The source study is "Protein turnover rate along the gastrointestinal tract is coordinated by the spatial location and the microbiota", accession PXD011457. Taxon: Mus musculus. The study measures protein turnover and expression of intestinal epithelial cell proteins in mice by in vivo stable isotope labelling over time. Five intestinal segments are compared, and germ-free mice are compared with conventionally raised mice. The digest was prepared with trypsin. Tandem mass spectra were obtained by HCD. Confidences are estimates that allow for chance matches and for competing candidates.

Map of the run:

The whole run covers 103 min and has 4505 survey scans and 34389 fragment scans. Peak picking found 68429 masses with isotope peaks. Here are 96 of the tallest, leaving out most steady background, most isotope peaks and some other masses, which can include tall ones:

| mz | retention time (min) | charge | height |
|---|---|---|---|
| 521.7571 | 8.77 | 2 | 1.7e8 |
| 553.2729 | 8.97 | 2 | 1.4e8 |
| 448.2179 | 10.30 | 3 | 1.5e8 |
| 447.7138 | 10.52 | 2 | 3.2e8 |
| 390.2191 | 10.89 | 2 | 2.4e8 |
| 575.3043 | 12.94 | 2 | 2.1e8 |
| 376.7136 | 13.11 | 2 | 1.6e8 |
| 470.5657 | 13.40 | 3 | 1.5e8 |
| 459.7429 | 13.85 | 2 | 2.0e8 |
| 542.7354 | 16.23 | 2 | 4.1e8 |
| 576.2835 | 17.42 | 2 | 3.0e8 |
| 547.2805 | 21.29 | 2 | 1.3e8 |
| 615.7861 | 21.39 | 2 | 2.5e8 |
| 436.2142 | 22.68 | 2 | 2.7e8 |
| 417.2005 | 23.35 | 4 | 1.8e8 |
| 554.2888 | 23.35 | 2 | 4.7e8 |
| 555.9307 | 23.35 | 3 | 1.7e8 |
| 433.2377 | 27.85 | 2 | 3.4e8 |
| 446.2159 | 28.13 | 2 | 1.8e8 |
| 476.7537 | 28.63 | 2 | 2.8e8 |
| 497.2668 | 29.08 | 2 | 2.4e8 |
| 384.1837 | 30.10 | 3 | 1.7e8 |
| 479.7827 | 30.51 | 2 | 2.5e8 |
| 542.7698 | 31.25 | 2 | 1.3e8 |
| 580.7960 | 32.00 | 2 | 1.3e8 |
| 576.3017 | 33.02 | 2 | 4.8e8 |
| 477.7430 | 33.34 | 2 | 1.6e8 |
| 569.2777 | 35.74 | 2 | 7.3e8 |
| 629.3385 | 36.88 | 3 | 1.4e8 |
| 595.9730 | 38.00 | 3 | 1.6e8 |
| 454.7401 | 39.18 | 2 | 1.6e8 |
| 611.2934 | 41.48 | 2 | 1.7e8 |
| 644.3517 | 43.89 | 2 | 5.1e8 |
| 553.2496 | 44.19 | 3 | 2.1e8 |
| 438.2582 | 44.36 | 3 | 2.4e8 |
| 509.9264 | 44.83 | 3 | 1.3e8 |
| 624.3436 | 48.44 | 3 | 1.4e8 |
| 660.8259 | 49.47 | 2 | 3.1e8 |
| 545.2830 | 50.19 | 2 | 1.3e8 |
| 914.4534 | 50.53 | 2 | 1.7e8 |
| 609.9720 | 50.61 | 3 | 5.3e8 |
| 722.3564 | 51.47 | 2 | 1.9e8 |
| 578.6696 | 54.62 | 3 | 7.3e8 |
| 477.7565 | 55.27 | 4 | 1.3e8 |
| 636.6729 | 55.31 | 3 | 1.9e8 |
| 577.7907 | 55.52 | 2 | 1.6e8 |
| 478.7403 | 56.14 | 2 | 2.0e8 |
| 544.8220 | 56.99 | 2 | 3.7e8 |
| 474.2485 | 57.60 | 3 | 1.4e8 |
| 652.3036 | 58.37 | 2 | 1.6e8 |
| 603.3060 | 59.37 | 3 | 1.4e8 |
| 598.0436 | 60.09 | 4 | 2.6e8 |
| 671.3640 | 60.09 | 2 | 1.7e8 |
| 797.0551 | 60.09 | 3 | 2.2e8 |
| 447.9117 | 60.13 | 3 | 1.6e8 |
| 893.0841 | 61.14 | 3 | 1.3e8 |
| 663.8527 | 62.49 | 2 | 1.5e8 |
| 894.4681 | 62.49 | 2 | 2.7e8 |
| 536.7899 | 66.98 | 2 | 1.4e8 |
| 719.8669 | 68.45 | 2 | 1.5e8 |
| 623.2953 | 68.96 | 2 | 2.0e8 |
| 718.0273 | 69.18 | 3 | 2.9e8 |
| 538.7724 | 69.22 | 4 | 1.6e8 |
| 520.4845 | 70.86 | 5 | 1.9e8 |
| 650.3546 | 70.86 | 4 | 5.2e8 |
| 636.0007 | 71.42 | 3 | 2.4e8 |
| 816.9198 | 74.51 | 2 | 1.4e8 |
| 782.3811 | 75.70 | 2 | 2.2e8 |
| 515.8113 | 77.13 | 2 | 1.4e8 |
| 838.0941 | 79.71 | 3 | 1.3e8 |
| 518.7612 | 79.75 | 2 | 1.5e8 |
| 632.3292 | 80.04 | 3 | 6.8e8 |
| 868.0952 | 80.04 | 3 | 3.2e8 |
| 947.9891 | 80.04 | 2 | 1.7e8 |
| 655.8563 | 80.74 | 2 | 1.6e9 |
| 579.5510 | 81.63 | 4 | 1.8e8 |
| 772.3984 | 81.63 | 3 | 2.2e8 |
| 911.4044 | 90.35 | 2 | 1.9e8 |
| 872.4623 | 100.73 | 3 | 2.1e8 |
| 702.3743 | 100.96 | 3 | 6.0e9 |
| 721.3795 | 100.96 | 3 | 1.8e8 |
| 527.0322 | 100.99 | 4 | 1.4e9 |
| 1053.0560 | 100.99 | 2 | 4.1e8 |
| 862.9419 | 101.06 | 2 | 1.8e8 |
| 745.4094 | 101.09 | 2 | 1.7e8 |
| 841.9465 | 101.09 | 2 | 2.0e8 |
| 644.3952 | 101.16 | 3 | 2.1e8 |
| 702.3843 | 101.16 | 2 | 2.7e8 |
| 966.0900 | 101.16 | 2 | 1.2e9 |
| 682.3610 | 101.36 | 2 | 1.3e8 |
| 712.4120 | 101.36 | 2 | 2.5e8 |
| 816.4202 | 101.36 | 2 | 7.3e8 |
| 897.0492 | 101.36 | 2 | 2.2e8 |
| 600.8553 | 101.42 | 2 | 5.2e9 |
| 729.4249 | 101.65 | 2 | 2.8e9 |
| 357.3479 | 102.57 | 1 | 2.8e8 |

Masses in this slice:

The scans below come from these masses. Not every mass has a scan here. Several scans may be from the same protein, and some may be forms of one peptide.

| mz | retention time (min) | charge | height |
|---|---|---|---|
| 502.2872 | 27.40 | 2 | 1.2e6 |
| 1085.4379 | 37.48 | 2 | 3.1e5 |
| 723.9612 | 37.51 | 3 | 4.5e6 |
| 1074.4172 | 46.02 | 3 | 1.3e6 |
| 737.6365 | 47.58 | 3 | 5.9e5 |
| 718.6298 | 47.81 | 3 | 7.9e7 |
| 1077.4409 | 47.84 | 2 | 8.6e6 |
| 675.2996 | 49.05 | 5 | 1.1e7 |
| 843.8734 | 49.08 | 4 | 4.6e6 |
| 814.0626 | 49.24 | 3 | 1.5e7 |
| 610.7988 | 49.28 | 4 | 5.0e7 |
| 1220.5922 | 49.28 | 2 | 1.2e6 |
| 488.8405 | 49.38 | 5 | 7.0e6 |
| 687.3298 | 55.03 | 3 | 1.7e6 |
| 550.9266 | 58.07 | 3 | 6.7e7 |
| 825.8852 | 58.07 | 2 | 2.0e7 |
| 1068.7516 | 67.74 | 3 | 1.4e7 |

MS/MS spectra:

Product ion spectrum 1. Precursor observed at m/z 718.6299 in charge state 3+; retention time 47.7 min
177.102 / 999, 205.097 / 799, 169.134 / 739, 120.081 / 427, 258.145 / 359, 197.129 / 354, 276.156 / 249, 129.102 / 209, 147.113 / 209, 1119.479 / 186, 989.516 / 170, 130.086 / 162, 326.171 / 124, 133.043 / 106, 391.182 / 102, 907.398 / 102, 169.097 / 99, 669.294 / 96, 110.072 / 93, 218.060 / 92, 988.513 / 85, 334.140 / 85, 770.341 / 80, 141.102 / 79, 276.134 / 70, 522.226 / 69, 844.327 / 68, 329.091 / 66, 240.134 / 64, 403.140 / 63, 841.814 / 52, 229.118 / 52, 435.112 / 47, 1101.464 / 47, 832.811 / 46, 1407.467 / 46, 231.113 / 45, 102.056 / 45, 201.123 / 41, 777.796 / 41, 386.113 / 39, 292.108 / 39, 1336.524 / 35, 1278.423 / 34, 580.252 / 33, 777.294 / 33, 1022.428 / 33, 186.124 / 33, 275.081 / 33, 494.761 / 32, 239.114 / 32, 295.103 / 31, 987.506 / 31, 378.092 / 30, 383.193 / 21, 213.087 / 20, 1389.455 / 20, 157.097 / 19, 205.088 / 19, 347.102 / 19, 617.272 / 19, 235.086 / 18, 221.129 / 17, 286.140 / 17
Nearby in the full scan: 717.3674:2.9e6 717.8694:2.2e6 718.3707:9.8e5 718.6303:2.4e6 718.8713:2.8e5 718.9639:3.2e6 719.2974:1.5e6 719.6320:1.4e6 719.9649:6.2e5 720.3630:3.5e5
Top hit: GFAPVEGC[+57.0215]GC[+57.0215]PDHTFMDEK (very strong, 99%)
Protein: Mucin-2 (Muc2, Q80Z19)
Interpreted peaks: 102.06 [imm. E], 110.07 [imm. H], 120.08 [imm. F], 129.10 [y1-H2O], 130.09 [y1-NH3], 133.04 [imm. C(cam)], 141.10 [AP-CO internal], 147.11 [y1], 169.10 [AP internal], 169.13 [PV-CO internal], 177.10 [a2], 197.13 [PV internal], 201.12 [VE-CO internal], 205.10 [b2], 213.09 [PD internal], 218.06 [GC[+57.0215] internal], 229.12 [VE internal], 239.11 [HT internal], 258.15 [y2-H2O], 275.08 [GC[+57.0215]G internal], 276.13 [b3], 276.16 [y2], 286.14 [VEG internal], 326.17 [PVE internal], 329.09 [EGC[+57.0215]-H2O internal], 347.10 [EGC[+57.0215] internal], 378.09 [C[+57.0215]GC[+57.0215] internal], 383.19 [PVEG internal], 391.18 [y3], 435.11 [GC[+57.0215]GC[+57.0215] internal], 522.23 [y4], 669.29 [y5], 770.34 [y6], 777.29 [y13^2], 777.80 [y13^2 13C], 832.81 [y14-H2O^2], 841.81 [y14^2], 907.40 [y7], 1022.43 [y8], 1101.46 [y9-H2O], 1119.48 [y9], 1336.52 [y11]

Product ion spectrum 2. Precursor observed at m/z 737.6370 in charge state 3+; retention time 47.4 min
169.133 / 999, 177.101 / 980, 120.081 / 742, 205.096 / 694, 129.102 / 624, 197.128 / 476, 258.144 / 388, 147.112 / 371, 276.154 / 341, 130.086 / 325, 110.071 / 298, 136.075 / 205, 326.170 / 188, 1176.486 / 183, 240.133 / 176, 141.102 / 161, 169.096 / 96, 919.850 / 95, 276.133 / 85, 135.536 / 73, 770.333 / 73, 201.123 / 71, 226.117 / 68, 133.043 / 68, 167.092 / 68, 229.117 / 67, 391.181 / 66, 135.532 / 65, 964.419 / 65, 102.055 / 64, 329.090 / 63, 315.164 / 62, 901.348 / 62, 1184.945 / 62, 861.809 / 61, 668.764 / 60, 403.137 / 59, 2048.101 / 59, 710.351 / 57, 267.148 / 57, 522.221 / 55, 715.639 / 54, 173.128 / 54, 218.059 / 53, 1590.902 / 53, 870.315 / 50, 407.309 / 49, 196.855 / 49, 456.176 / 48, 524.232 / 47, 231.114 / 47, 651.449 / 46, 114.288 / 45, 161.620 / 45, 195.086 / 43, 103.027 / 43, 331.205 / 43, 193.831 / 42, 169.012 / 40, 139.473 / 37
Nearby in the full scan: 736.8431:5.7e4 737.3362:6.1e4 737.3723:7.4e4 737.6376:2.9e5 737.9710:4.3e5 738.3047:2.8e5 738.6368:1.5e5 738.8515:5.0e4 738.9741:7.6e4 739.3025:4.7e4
Against scan 1, this peptide measures about 57.02 Da heavier. Recurring here: scan 1's b2, b3, y1, y2, y3, y4 and y6. Shifted by that mass, divided by the ion's charge: that scan's y7 to 964.42, y9 to 1176.49, y14^2 to 870.32.
Top hit: GFAPVEGC[+57.0215]GC[+57.0215]PDH[+57.0215]TFMDEK (moderate, 70%) / anything else (very weak, 30%)
Protein: Mucin-2 (Muc2, Q80Z19), if the peptide is right
Interpreted peaks: 102.06 [imm. E], 110.07 [imm. H], 120.08 [imm. F], 129.10 [y1-H2O], 130.09 [y1-NH3], 133.04 [imm. C(cam)], 141.10 [AP-CO internal], 147.11 [y1], 169.10 [AP internal], 169.13 [PV-CO internal], 177.10 [a2], 197.13 [PV internal], 201.12 [VE-CO internal], 205.10 [b2], 218.06 [GC[+57.0215] internal], 229.12 [VE internal], 258.14 [y2-H2O], 276.13 [b3], 276.15 [y2], 326.17 [PVE internal], 391.18 [y3], 522.22 [y4], 668.76 [y10^2], 770.33 [y6], 861.81 [y14-NH3^2], 870.32 [y14^2], 919.85 [y15^2], 964.42 [y7], 1176.49 [y9]

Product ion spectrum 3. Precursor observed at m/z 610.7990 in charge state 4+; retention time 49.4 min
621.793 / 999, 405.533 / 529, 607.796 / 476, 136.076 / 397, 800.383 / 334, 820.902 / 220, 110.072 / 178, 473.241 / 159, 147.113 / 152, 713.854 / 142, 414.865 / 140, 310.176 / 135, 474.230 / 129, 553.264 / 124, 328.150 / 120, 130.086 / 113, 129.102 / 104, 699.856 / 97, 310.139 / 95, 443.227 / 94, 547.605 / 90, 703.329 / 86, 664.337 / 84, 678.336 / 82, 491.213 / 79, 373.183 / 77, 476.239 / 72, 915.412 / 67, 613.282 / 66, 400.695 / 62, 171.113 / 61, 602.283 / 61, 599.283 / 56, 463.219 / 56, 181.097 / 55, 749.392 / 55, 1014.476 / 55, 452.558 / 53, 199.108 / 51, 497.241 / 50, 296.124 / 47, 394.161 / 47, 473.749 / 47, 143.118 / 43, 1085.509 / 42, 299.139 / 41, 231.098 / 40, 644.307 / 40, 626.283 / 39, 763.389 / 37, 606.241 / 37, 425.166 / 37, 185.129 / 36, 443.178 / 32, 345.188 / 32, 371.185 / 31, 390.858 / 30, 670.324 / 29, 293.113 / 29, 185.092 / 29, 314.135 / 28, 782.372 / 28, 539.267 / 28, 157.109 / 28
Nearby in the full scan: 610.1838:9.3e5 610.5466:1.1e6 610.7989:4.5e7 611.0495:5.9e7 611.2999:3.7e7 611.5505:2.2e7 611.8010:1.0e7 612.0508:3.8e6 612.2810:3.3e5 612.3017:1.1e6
Top hit: RSETPFARC[+57.0215]HLAVDPTEYYK (very strong, 99%)
Protein: Mucin-2 (Muc2, Q80Z19)
Interpreted peaks: 110.07 [imm. H], 129.10 [y1-H2O], 130.09 [y1-NH3], 136.08 [imm. Y], 143.12 [AV-CO internal], 147.11 [y1], 171.11 [AV internal], 181.10 [TP-H2O internal], 185.13 [LA internal], 199.11 [TP internal], 231.10 [ET internal], 293.11 [EY internal], 296.12 [DPT-H2O internal], 310.14 [ETP-H2O internal], 310.18 [y2], 314.14 [DPT internal], 328.15 [ETP internal], 345.19 [a3], 373.18 [b3], 394.16 [TEY internal], 400.70 [y6^2], 414.87 [b10^3], 443.18 [DPTE internal], 452.56 [b11^3], 473.24 [y3], 474.23 [b4], 476.24 [b12^3], 491.21 [PTEY internal], 547.61 [b14^3], 553.26 [b9^2], 602.28 [y4], 613.28 [b10-NH3^2], 621.79 [b10^2], 678.34 [b11^2], 703.33 [y5], 713.85 [b12^2], 763.39 [b13^2], 782.37 [y6-H2O], 800.38 [y6], 820.90 [b14^2], 915.41 [y7], 1014.48 [y8], 1085.51 [y9]

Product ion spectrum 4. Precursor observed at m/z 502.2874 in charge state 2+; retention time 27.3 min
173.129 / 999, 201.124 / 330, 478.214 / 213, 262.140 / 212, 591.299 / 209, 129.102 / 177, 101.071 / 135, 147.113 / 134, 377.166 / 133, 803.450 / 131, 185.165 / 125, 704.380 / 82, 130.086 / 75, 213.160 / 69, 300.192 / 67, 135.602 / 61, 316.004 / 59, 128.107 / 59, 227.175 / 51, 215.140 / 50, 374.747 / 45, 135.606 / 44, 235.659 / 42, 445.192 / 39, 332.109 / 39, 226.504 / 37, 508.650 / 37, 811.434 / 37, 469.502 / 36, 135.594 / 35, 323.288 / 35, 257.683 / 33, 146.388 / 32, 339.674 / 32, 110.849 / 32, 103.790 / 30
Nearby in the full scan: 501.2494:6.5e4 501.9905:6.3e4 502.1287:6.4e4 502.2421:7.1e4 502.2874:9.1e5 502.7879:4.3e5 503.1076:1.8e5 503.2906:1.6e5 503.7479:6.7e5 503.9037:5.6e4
Top hit: TVVLLTDDK (very strong, 99%)
Protein: Mucin-2 (Muc2, Q80Z19)
Interpreted peaks: 129.10 [y1-H2O], 130.09 [y1-NH3], 147.11 [y1], 173.13 [a2], 185.17 [VL-CO internal], 201.12 [b2], 213.16 [VL internal], 215.14 [LT internal], 227.18 [LL internal], 262.14 [y2], 300.19 [b3], 332.11 [TDD internal], 377.17 [y3], 445.19 [LTDD internal], 478.21 [y4], 591.30 [y5], 704.38 [y6], 803.45 [y7]

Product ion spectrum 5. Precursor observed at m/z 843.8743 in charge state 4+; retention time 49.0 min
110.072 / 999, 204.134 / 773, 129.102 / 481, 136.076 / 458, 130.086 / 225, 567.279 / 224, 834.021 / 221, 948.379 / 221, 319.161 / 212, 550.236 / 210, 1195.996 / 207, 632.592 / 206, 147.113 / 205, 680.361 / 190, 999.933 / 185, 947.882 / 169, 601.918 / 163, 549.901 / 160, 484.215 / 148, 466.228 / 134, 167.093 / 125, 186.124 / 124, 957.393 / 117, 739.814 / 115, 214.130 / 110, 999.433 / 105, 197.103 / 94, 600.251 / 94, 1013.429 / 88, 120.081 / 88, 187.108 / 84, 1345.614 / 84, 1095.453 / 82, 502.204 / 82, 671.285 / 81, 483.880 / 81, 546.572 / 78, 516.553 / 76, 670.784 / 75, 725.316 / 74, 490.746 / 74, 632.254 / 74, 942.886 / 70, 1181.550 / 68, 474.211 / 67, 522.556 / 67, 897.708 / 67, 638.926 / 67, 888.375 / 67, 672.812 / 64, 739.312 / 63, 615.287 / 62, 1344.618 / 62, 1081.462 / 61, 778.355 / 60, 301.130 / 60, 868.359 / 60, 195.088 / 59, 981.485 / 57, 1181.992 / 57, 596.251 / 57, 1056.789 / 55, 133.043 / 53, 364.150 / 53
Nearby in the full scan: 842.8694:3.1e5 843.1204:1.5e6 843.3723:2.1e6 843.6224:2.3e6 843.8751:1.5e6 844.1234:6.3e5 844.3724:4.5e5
Top hit: GRWEC[+57.0215]TRYAC[+57.0215]HSTC[+57.0215]SIYGSGHYITFDGK isolated at M+3 (strong, 90%)
Protein: Mucin-2 (Muc2, Q80Z19)
Interpreted peaks: 110.07 [imm. H], 120.08 [imm. F], 129.10 [y1-H2O], 130.09 [y1-NH3], 133.04 [imm. C(cam)], 136.08 [imm. Y], 147.11 [y1], 167.09 [GH-CO internal], 186.12 [y2-H2O], 187.11 [y2-NH3], 195.09 [GH internal], 197.10 [b2-NH3], 204.13 [y2], 214.13 [b2], 301.13 [HY internal], 319.16 [y3], 364.15 [TFD internal], 466.23 [y4], 490.75 [y8^2], 567.28 [y5], 670.78 [b10^2], 671.29 [b10^2 13C], 672.81 [y12^2], 680.36 [y6], 739.31 [b11^2], 739.81 [b11^2 13C], 947.88 [b15-H2O^2], 948.38 [b15-NH3^2], 1013.43 [b16^2], 1181.55 [y11], 1344.62 [y12], 1345.61 [y12 13C]

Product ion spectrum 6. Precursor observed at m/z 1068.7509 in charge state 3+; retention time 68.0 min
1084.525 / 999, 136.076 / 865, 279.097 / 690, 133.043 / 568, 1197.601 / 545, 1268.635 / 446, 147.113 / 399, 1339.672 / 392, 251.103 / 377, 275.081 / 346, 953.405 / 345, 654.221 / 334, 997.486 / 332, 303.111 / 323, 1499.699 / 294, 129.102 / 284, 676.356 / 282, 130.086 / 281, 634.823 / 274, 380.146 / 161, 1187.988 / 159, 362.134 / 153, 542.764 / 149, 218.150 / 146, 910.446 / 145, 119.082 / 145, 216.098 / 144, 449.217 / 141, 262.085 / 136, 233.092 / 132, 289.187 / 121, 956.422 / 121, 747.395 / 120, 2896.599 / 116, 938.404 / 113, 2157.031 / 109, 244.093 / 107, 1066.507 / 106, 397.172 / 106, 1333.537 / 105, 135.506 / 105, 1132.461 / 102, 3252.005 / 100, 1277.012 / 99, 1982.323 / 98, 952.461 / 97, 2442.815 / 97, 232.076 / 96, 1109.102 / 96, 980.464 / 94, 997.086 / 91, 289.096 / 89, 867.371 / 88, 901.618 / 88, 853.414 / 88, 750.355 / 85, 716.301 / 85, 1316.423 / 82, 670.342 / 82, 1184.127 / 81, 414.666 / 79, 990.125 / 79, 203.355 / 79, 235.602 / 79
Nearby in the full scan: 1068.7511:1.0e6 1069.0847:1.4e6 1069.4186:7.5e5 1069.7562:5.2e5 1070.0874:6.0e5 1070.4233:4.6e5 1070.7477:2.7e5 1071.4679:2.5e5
Top hit: YDTC[+57.0215]NC[+57.0215]QNNEDC[+57.0215]MC[+57.0215]AALSSYARAC[+57.0215]AAK (very strong, 99%)
Protein: Mucin-2 (Muc2, Q80Z19)
Interpreted peaks: 129.10 [y1-H2O], 130.09 [y1-NH3], 133.04 [imm. C(cam)], 136.08 [imm. Y], 147.11 [y1], 216.10 [NE-CO internal], 218.15 [y2], 232.08 [C[+57.0215]A internal], 244.09 [NE internal], 251.10 [a2], 262.09 [TC[+57.0215] internal], 275.08 [C[+57.0215]N internal], 279.10 [b2], 289.10 [C[+57.0215]Q internal], 289.19 [y3], 303.11 [C[+57.0215]AA internal], 362.13 [b3-H2O], 380.15 [b3], 449.22 [y4], 542.76 [y10^2], 634.82 [y12^2], 654.22 [b5], 670.34 [y13^2], 676.36 [y6], 747.40 [y7], 750.36 [y14^2], 910.45 [y8], 953.41 [y17^2], 980.46 [y9-NH3], 997.49 [y9], 1066.51 [y10-H2O], 1084.53 [y10], 1197.60 [y11], 1268.64 [y12], 1339.67 [y13], 1499.70 [y14]

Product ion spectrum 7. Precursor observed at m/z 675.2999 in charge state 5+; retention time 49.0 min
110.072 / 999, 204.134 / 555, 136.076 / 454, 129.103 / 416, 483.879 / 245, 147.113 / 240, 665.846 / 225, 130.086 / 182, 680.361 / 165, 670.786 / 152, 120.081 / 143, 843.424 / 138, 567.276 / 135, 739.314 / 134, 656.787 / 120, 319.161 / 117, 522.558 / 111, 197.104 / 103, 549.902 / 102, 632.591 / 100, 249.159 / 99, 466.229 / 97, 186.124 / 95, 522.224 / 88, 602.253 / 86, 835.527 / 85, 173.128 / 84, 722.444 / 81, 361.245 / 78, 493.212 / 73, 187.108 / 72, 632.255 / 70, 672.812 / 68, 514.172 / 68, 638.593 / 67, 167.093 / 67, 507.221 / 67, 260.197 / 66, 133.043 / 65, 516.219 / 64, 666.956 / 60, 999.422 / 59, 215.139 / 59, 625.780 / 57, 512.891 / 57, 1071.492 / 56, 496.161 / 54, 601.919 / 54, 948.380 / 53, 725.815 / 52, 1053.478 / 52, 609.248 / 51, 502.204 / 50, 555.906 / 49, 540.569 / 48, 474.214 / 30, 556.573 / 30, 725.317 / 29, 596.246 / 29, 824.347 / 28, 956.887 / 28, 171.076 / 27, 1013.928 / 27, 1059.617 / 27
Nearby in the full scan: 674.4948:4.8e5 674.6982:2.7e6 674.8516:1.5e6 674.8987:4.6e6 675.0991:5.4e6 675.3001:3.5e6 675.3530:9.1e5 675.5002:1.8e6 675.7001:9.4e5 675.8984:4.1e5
Top hit: GRWEC[+57.0215]TRYAC[+57.0215]HSTC[+57.0215]SIYGSGHYITFDGK isolated at M+3 (very strong, 99%)
Protein: Mucin-2 (Muc2, Q80Z19)
Interpreted peaks: 110.07 [imm. H], 120.08 [imm. F], 129.10 [y1-H2O], 130.09 [y1-NH3], 133.04 [imm. C(cam)], 136.08 [imm. Y], 147.11 [y1], 186.12 [y2-H2O], 187.11 [y2-NH3], 197.10 [b2-NH3], 204.13 [y2], 215.14 [IT internal], 319.16 [y3], 466.23 [y4], 493.21 [b11^3], 522.22 [b12^3], 522.56 [b12^3 13C], 555.91 [b13^3], 567.28 [y5], 609.25 [b14^3], 670.79 [b10^2], 672.81 [y12^2], 680.36 [y6], 739.31 [b11^2], 824.35 [b13-H2O^2], 843.42 [y7], 948.38 [b15-NH3^2], 956.89 [b15^2]

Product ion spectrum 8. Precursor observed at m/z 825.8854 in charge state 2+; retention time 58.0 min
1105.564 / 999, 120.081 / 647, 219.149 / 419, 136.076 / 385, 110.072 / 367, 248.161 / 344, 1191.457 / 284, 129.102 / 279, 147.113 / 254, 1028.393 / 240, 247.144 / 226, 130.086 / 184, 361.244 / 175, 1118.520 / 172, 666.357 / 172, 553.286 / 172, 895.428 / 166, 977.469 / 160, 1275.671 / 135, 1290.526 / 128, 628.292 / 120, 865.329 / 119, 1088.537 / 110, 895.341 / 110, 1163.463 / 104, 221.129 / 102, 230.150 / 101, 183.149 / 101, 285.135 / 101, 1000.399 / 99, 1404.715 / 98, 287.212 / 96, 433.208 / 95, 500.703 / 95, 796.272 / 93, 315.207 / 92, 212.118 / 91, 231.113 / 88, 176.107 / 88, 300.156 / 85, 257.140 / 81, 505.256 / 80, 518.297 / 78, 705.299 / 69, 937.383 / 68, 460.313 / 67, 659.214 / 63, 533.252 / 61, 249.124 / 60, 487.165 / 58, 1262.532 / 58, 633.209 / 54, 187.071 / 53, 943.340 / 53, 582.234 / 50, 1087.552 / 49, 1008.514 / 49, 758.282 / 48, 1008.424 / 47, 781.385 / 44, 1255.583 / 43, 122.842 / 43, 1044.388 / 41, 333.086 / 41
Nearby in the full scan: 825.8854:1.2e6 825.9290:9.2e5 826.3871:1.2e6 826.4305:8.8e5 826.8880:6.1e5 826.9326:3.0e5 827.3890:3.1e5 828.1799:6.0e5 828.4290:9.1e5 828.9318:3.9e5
Top hit: FTFHGDC[+57.0215]YYVLTK (very strong, 99%)
Protein: Mucin-2 (Muc2, Q80Z19)
Interpreted peaks: 110.07 [imm. H], 120.08 [imm. F], 129.10 [y1-H2O], 130.09 [y1-NH3], 136.08 [imm. Y], 147.11 [y1], 221.13 [a2], 230.15 [y2-H2O], 231.11 [b2-H2O], 248.16 [y2], 249.12 [b2], 257.14 [FH-CO internal], 285.14 [FH internal], 333.09 [GDC[+57.0215] internal], 361.24 [y3], 460.31 [y4], 487.17 [C[+57.0215]YY internal], 505.26 [a4], 533.25 [b4], 628.29 [y10^2], 705.30 [b6], 865.33 [b7], 1000.40 [a8], 1028.39 [b8], 1118.52 [y9], 1163.46 [a9], 1191.46 [b9], 1255.58 [y10], 1262.53 [a10], 1290.53 [b10]
Further peaks fit a co-eluting peptide: FVEGLPINDFSREK/2 at m/z 825.93, with 247.14 [b2], 433.21 [b4], 666.36 [y5], 781.39 [y6], 895.43 [y7], 1008.51 [y8], 1105.56 [y9], 1275.67 [y11], 1404.72 [y12]

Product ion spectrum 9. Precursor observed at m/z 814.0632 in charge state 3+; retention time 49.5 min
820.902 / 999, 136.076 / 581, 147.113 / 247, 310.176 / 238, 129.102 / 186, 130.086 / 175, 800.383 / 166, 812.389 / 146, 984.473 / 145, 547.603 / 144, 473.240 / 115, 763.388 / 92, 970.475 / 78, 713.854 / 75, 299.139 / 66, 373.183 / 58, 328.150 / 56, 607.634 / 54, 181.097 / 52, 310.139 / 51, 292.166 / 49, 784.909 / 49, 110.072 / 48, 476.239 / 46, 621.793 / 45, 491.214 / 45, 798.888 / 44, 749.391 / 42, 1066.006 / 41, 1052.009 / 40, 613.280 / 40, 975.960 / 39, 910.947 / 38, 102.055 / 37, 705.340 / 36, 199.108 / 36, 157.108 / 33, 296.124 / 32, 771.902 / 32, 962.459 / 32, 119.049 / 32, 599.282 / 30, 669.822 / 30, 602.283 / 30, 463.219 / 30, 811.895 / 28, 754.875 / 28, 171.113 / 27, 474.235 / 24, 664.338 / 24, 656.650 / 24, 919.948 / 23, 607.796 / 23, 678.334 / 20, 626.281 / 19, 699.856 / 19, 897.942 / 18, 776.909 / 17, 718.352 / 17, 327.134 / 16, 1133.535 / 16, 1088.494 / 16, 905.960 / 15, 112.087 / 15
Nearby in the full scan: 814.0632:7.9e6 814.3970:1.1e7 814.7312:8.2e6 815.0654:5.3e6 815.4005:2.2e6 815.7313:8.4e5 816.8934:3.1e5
Same neutral mass as scan 3, at another charge and at about the same time. Recurring here: that scan's b12^2, b13^2, b14^2, y1, y2, y3, y4 and y6.
Top hit: RSETPFARC[+57.0215]HLAVDPTEYYK (very strong, 99%)
Protein: Mucin-2 (Muc2, Q80Z19)
Interpreted peaks: 102.06 [imm. E], 110.07 [imm. H], 112.09 [imm. R-NH3], 129.10 [y1-H2O], 130.09 [y1-NH3], 136.08 [imm. Y], 147.11 [y1], 171.11 [AV internal], 181.10 [TP-H2O internal], 199.11 [TP internal], 292.17 [y2-H2O], 299.14 [YY-CO internal], 310.14 [ETP-H2O internal], 310.18 [y2], 327.13 [YY internal], 328.15 [ETP internal], 373.18 [b3], 473.24 [y3], 474.24 [b4], 491.21 [PTEY internal], 602.28 [y4], 613.28 [b10-NH3^2], 621.79 [b10^2], 669.82 [b11-NH3^2], 678.33 [b11^2], 705.34 [b12-NH3^2], 713.85 [b12^2], 718.35 [b6], 754.88 [b13-NH3^2], 763.39 [b13^2], 800.38 [y6], 811.90 [b14-H2O^2], 812.39 [b14-NH3^2], 820.90 [b14^2], 910.95 [b16-H2O^2], 919.95 [b16^2], 975.96 [b17-NH3^2], 984.47 [b17^2], 1066.01 [b18^2], 1088.49 [b9-NH3], 1133.54 [y19-H2O^2]

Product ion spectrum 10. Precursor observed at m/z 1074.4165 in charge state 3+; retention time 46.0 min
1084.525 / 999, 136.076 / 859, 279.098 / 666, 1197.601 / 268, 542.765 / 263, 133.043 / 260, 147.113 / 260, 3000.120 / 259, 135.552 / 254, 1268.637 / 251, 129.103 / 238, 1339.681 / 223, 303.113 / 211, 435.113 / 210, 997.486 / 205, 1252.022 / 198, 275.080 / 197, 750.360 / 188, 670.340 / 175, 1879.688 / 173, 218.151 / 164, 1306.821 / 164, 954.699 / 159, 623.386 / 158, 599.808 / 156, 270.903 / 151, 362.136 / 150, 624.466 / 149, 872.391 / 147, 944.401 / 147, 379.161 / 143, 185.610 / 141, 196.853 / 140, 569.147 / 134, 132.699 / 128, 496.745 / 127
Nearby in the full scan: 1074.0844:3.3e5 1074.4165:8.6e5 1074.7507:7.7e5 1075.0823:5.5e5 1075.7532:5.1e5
Top hit: YDTC[+57.0215]NC[+57.0215]QNNEDC[+57.0215]M[+15.9949]C[+57.0215]AALSSYARAC[+57.0215]AAK isolated at M+1 (strong, 85%) / anything else (very weak, 15%)
Protein: Mucin-2 (Muc2, Q80Z19)
Interpreted peaks: 129.10 [y1-H2O], 133.04 [imm. C(cam)], 136.08 [imm. Y], 147.11 [y1], 218.15 [y2], 275.08 [C[+57.0215]N internal], 279.10 [b2], 303.11 [C[+57.0215]AA internal], 362.14 [b3-H2O], 435.11 [C[+57.0215]NC[+57.0215] internal], 542.77 [y10^2], 670.34 [y13^2], 750.36 [y14^2], 997.49 [y9], 1084.53 [y10], 1197.60 [y11], 1268.64 [y12], 1339.68 [y13]

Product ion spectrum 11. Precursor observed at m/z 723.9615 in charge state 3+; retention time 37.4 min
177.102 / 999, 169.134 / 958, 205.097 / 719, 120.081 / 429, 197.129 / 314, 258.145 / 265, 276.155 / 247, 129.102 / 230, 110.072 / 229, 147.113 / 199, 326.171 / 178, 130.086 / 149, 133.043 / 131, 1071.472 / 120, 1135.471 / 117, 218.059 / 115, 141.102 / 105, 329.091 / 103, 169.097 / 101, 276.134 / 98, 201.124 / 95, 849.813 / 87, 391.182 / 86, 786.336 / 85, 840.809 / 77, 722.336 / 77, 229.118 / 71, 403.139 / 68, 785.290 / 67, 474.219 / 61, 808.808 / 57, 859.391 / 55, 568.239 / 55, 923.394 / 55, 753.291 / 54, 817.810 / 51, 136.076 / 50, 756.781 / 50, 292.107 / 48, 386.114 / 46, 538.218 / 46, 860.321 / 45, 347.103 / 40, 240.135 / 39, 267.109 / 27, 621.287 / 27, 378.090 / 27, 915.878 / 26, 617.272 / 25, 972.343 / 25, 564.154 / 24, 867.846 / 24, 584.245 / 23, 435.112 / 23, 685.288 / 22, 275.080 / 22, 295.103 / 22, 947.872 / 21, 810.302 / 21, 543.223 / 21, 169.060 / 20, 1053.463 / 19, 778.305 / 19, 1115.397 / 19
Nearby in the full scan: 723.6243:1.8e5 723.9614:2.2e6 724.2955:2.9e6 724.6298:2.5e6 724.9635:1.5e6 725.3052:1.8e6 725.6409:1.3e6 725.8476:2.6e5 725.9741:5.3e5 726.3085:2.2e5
Compared with scan 1, the neutral mass is about 15.99 Da heavier. Shared peaks include scan 1's b2, b3, y1, y2 and y3. Shifted by that mass: that scan's y4 to 538.22, y5 to 685.29, y6 to 786.34, y7 to 923.39, y9 to 1135.47.
Top hit: GFAPVEGC[+57.0215]GC[+57.0215]PDHTFM[+15.9949]DEK (very strong, 99%)
Protein: Mucin-2 (Muc2, Q80Z19)
Interpreted peaks: 110.07 [imm. H], 120.08 [imm. F], 129.10 [y1-H2O], 130.09 [y1-NH3], 133.04 [imm. C(cam)], 141.10 [AP-CO internal], 147.11 [y1], 169.10 [AP internal], 169.13 [PV-CO internal], 177.10 [a2], 197.13 [PV internal], 201.12 [VE-CO internal], 205.10 [b2], 218.06 [GC[+57.0215] internal], 229.12 [VE internal], 258.15 [y2-H2O], 275.08 [GC[+57.0215]G internal], 276.13 [b3], 276.16 [y2], 326.17 [PVE internal], 329.09 [EGC[+57.0215]-H2O internal], 347.10 [EGC[+57.0215] internal], 378.09 [C[+57.0215]GC[+57.0215] internal], 391.18 [y3], 435.11 [GC[+57.0215]GC[+57.0215] internal], 474.22 [y4-CH4SO], 538.22 [y4], 543.22 [PVEGC[+57.0215] internal], 568.24 [y9^2], 621.29 [y5-CH4SO], 685.29 [y5], 722.34 [y6-CH4SO], 753.29 [y13-CH4SO^2], 756.78 [y12^2], 785.29 [y13^2], 786.34 [y6], 817.81 [y14-CH4SO^2], 840.81 [y14-H2O^2], 849.81 [y14^2], 859.39 [y7-CH4SO], 923.39 [y7], 947.87 [b17^2], 1071.47 [y9-CH4SO], 1135.47 [y9]

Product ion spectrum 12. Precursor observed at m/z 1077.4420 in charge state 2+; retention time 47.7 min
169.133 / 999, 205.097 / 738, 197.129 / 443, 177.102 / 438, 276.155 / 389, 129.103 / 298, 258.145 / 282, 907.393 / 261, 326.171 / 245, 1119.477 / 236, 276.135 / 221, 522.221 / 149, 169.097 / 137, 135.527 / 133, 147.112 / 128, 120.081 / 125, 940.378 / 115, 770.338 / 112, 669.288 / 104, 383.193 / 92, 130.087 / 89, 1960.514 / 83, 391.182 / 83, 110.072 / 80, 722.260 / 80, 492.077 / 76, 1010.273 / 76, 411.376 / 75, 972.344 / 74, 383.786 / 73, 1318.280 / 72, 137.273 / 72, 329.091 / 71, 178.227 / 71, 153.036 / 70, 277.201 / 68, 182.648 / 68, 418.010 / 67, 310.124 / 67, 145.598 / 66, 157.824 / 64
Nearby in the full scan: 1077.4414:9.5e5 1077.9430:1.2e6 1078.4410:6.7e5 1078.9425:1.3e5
The same neutral mass as scan 1, in a different charge state and at about the same time. Recurring here: scan 1's y1, y2, y3, y4, y5, y6, y7 and y9.
Top hit: GFAPVEGC[+57.0215]GC[+57.0215]PDHTFMDEK (very strong, 99%)
Protein: Mucin-2 (Muc2, Q80Z19)
Interpreted peaks: 110.07 [imm. H], 120.08 [imm. F], 129.10 [y1-H2O], 130.09 [y1-NH3], 147.11 [y1], 169.10 [AP internal], 169.13 [PV-CO internal], 177.10 [a2], 197.13 [PV internal], 205.10 [b2], 258.15 [y2-H2O], 276.14 [b3], 276.16 [y2], 326.17 [PVE internal], 383.19 [PVEG internal], 391.18 [y3], 522.22 [y4], 669.29 [y5], 770.34 [y6], 907.39 [y7], 1119.48 [y9]

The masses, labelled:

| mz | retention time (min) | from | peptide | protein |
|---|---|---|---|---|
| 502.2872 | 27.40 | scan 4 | TVVLLTDDK | Muc2 |
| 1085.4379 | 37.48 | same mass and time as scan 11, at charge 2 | GFAPVEGC[+57.0215]GC[+57.0215]PDHTFM[+15.9949]DEK | Muc2 |
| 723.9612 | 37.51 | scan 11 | GFAPVEGC[+57.0215]GC[+57.0215]PDHTFM[+15.9949]DEK | Muc2 |
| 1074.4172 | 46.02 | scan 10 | YDTC[+57.0215]NC[+57.0215]QNNEDC[+57.0215]M[+15.9949]C[+57.0215]AALSSYARAC[+57.0215]AAK isolated at M+1 | Muc2 |
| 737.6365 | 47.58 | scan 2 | GFAPVEGC[+57.0215]GC[+57.0215]PDH[+57.0215]TFMDEK (uncertain) | Muc2, if the peptide is right |
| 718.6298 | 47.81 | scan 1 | GFAPVEGC[+57.0215]GC[+57.0215]PDHTFMDEK | Muc2 |
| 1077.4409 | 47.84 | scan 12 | GFAPVEGC[+57.0215]GC[+57.0215]PDHTFMDEK | Muc2 |
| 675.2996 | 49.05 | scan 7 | GRWEC[+57.0215]TRYAC[+57.0215]HSTC[+57.0215]SIYGSGHYITFDGK isolated at M+3 | Muc2 |
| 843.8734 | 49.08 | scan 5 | GRWEC[+57.0215]TRYAC[+57.0215]HSTC[+57.0215]SIYGSGHYITFDGK isolated at M+3 | Muc2 |
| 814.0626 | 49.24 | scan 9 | RSETPFARC[+57.0215]HLAVDPTEYYK | Muc2 |
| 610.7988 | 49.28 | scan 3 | RSETPFARC[+57.0215]HLAVDPTEYYK | Muc2 |
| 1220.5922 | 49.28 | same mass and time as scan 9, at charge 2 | RSETPFARC[+57.0215]HLAVDPTEYYK | Muc2 |
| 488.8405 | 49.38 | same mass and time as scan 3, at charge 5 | RSETPFARC[+57.0215]HLAVDPTEYYK | Muc2 |
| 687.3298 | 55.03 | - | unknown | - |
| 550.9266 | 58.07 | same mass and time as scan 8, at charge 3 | FTFHGDC[+57.0215]YYVLTK | Muc2 |
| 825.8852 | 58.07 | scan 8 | FTFHGDC[+57.0215]YYVLTK | Muc2 |
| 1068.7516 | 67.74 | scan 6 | YDTC[+57.0215]NC[+57.0215]QNNEDC[+57.0215]MC[+57.0215]AALSSYARAC[+57.0215]AAK | Muc2 |

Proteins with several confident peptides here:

- Scans 1, 3, 4, 5, 6, 7, 8, 9, 10, 11 and 12: 6 peptides of Mucin-2 (Muc2, Q80Z19). These scans cover residues 405-417, 444-452, 591-610, 614-640, 689-707 and 846-873 of its 4576 residues. Scan 2 may belong here too.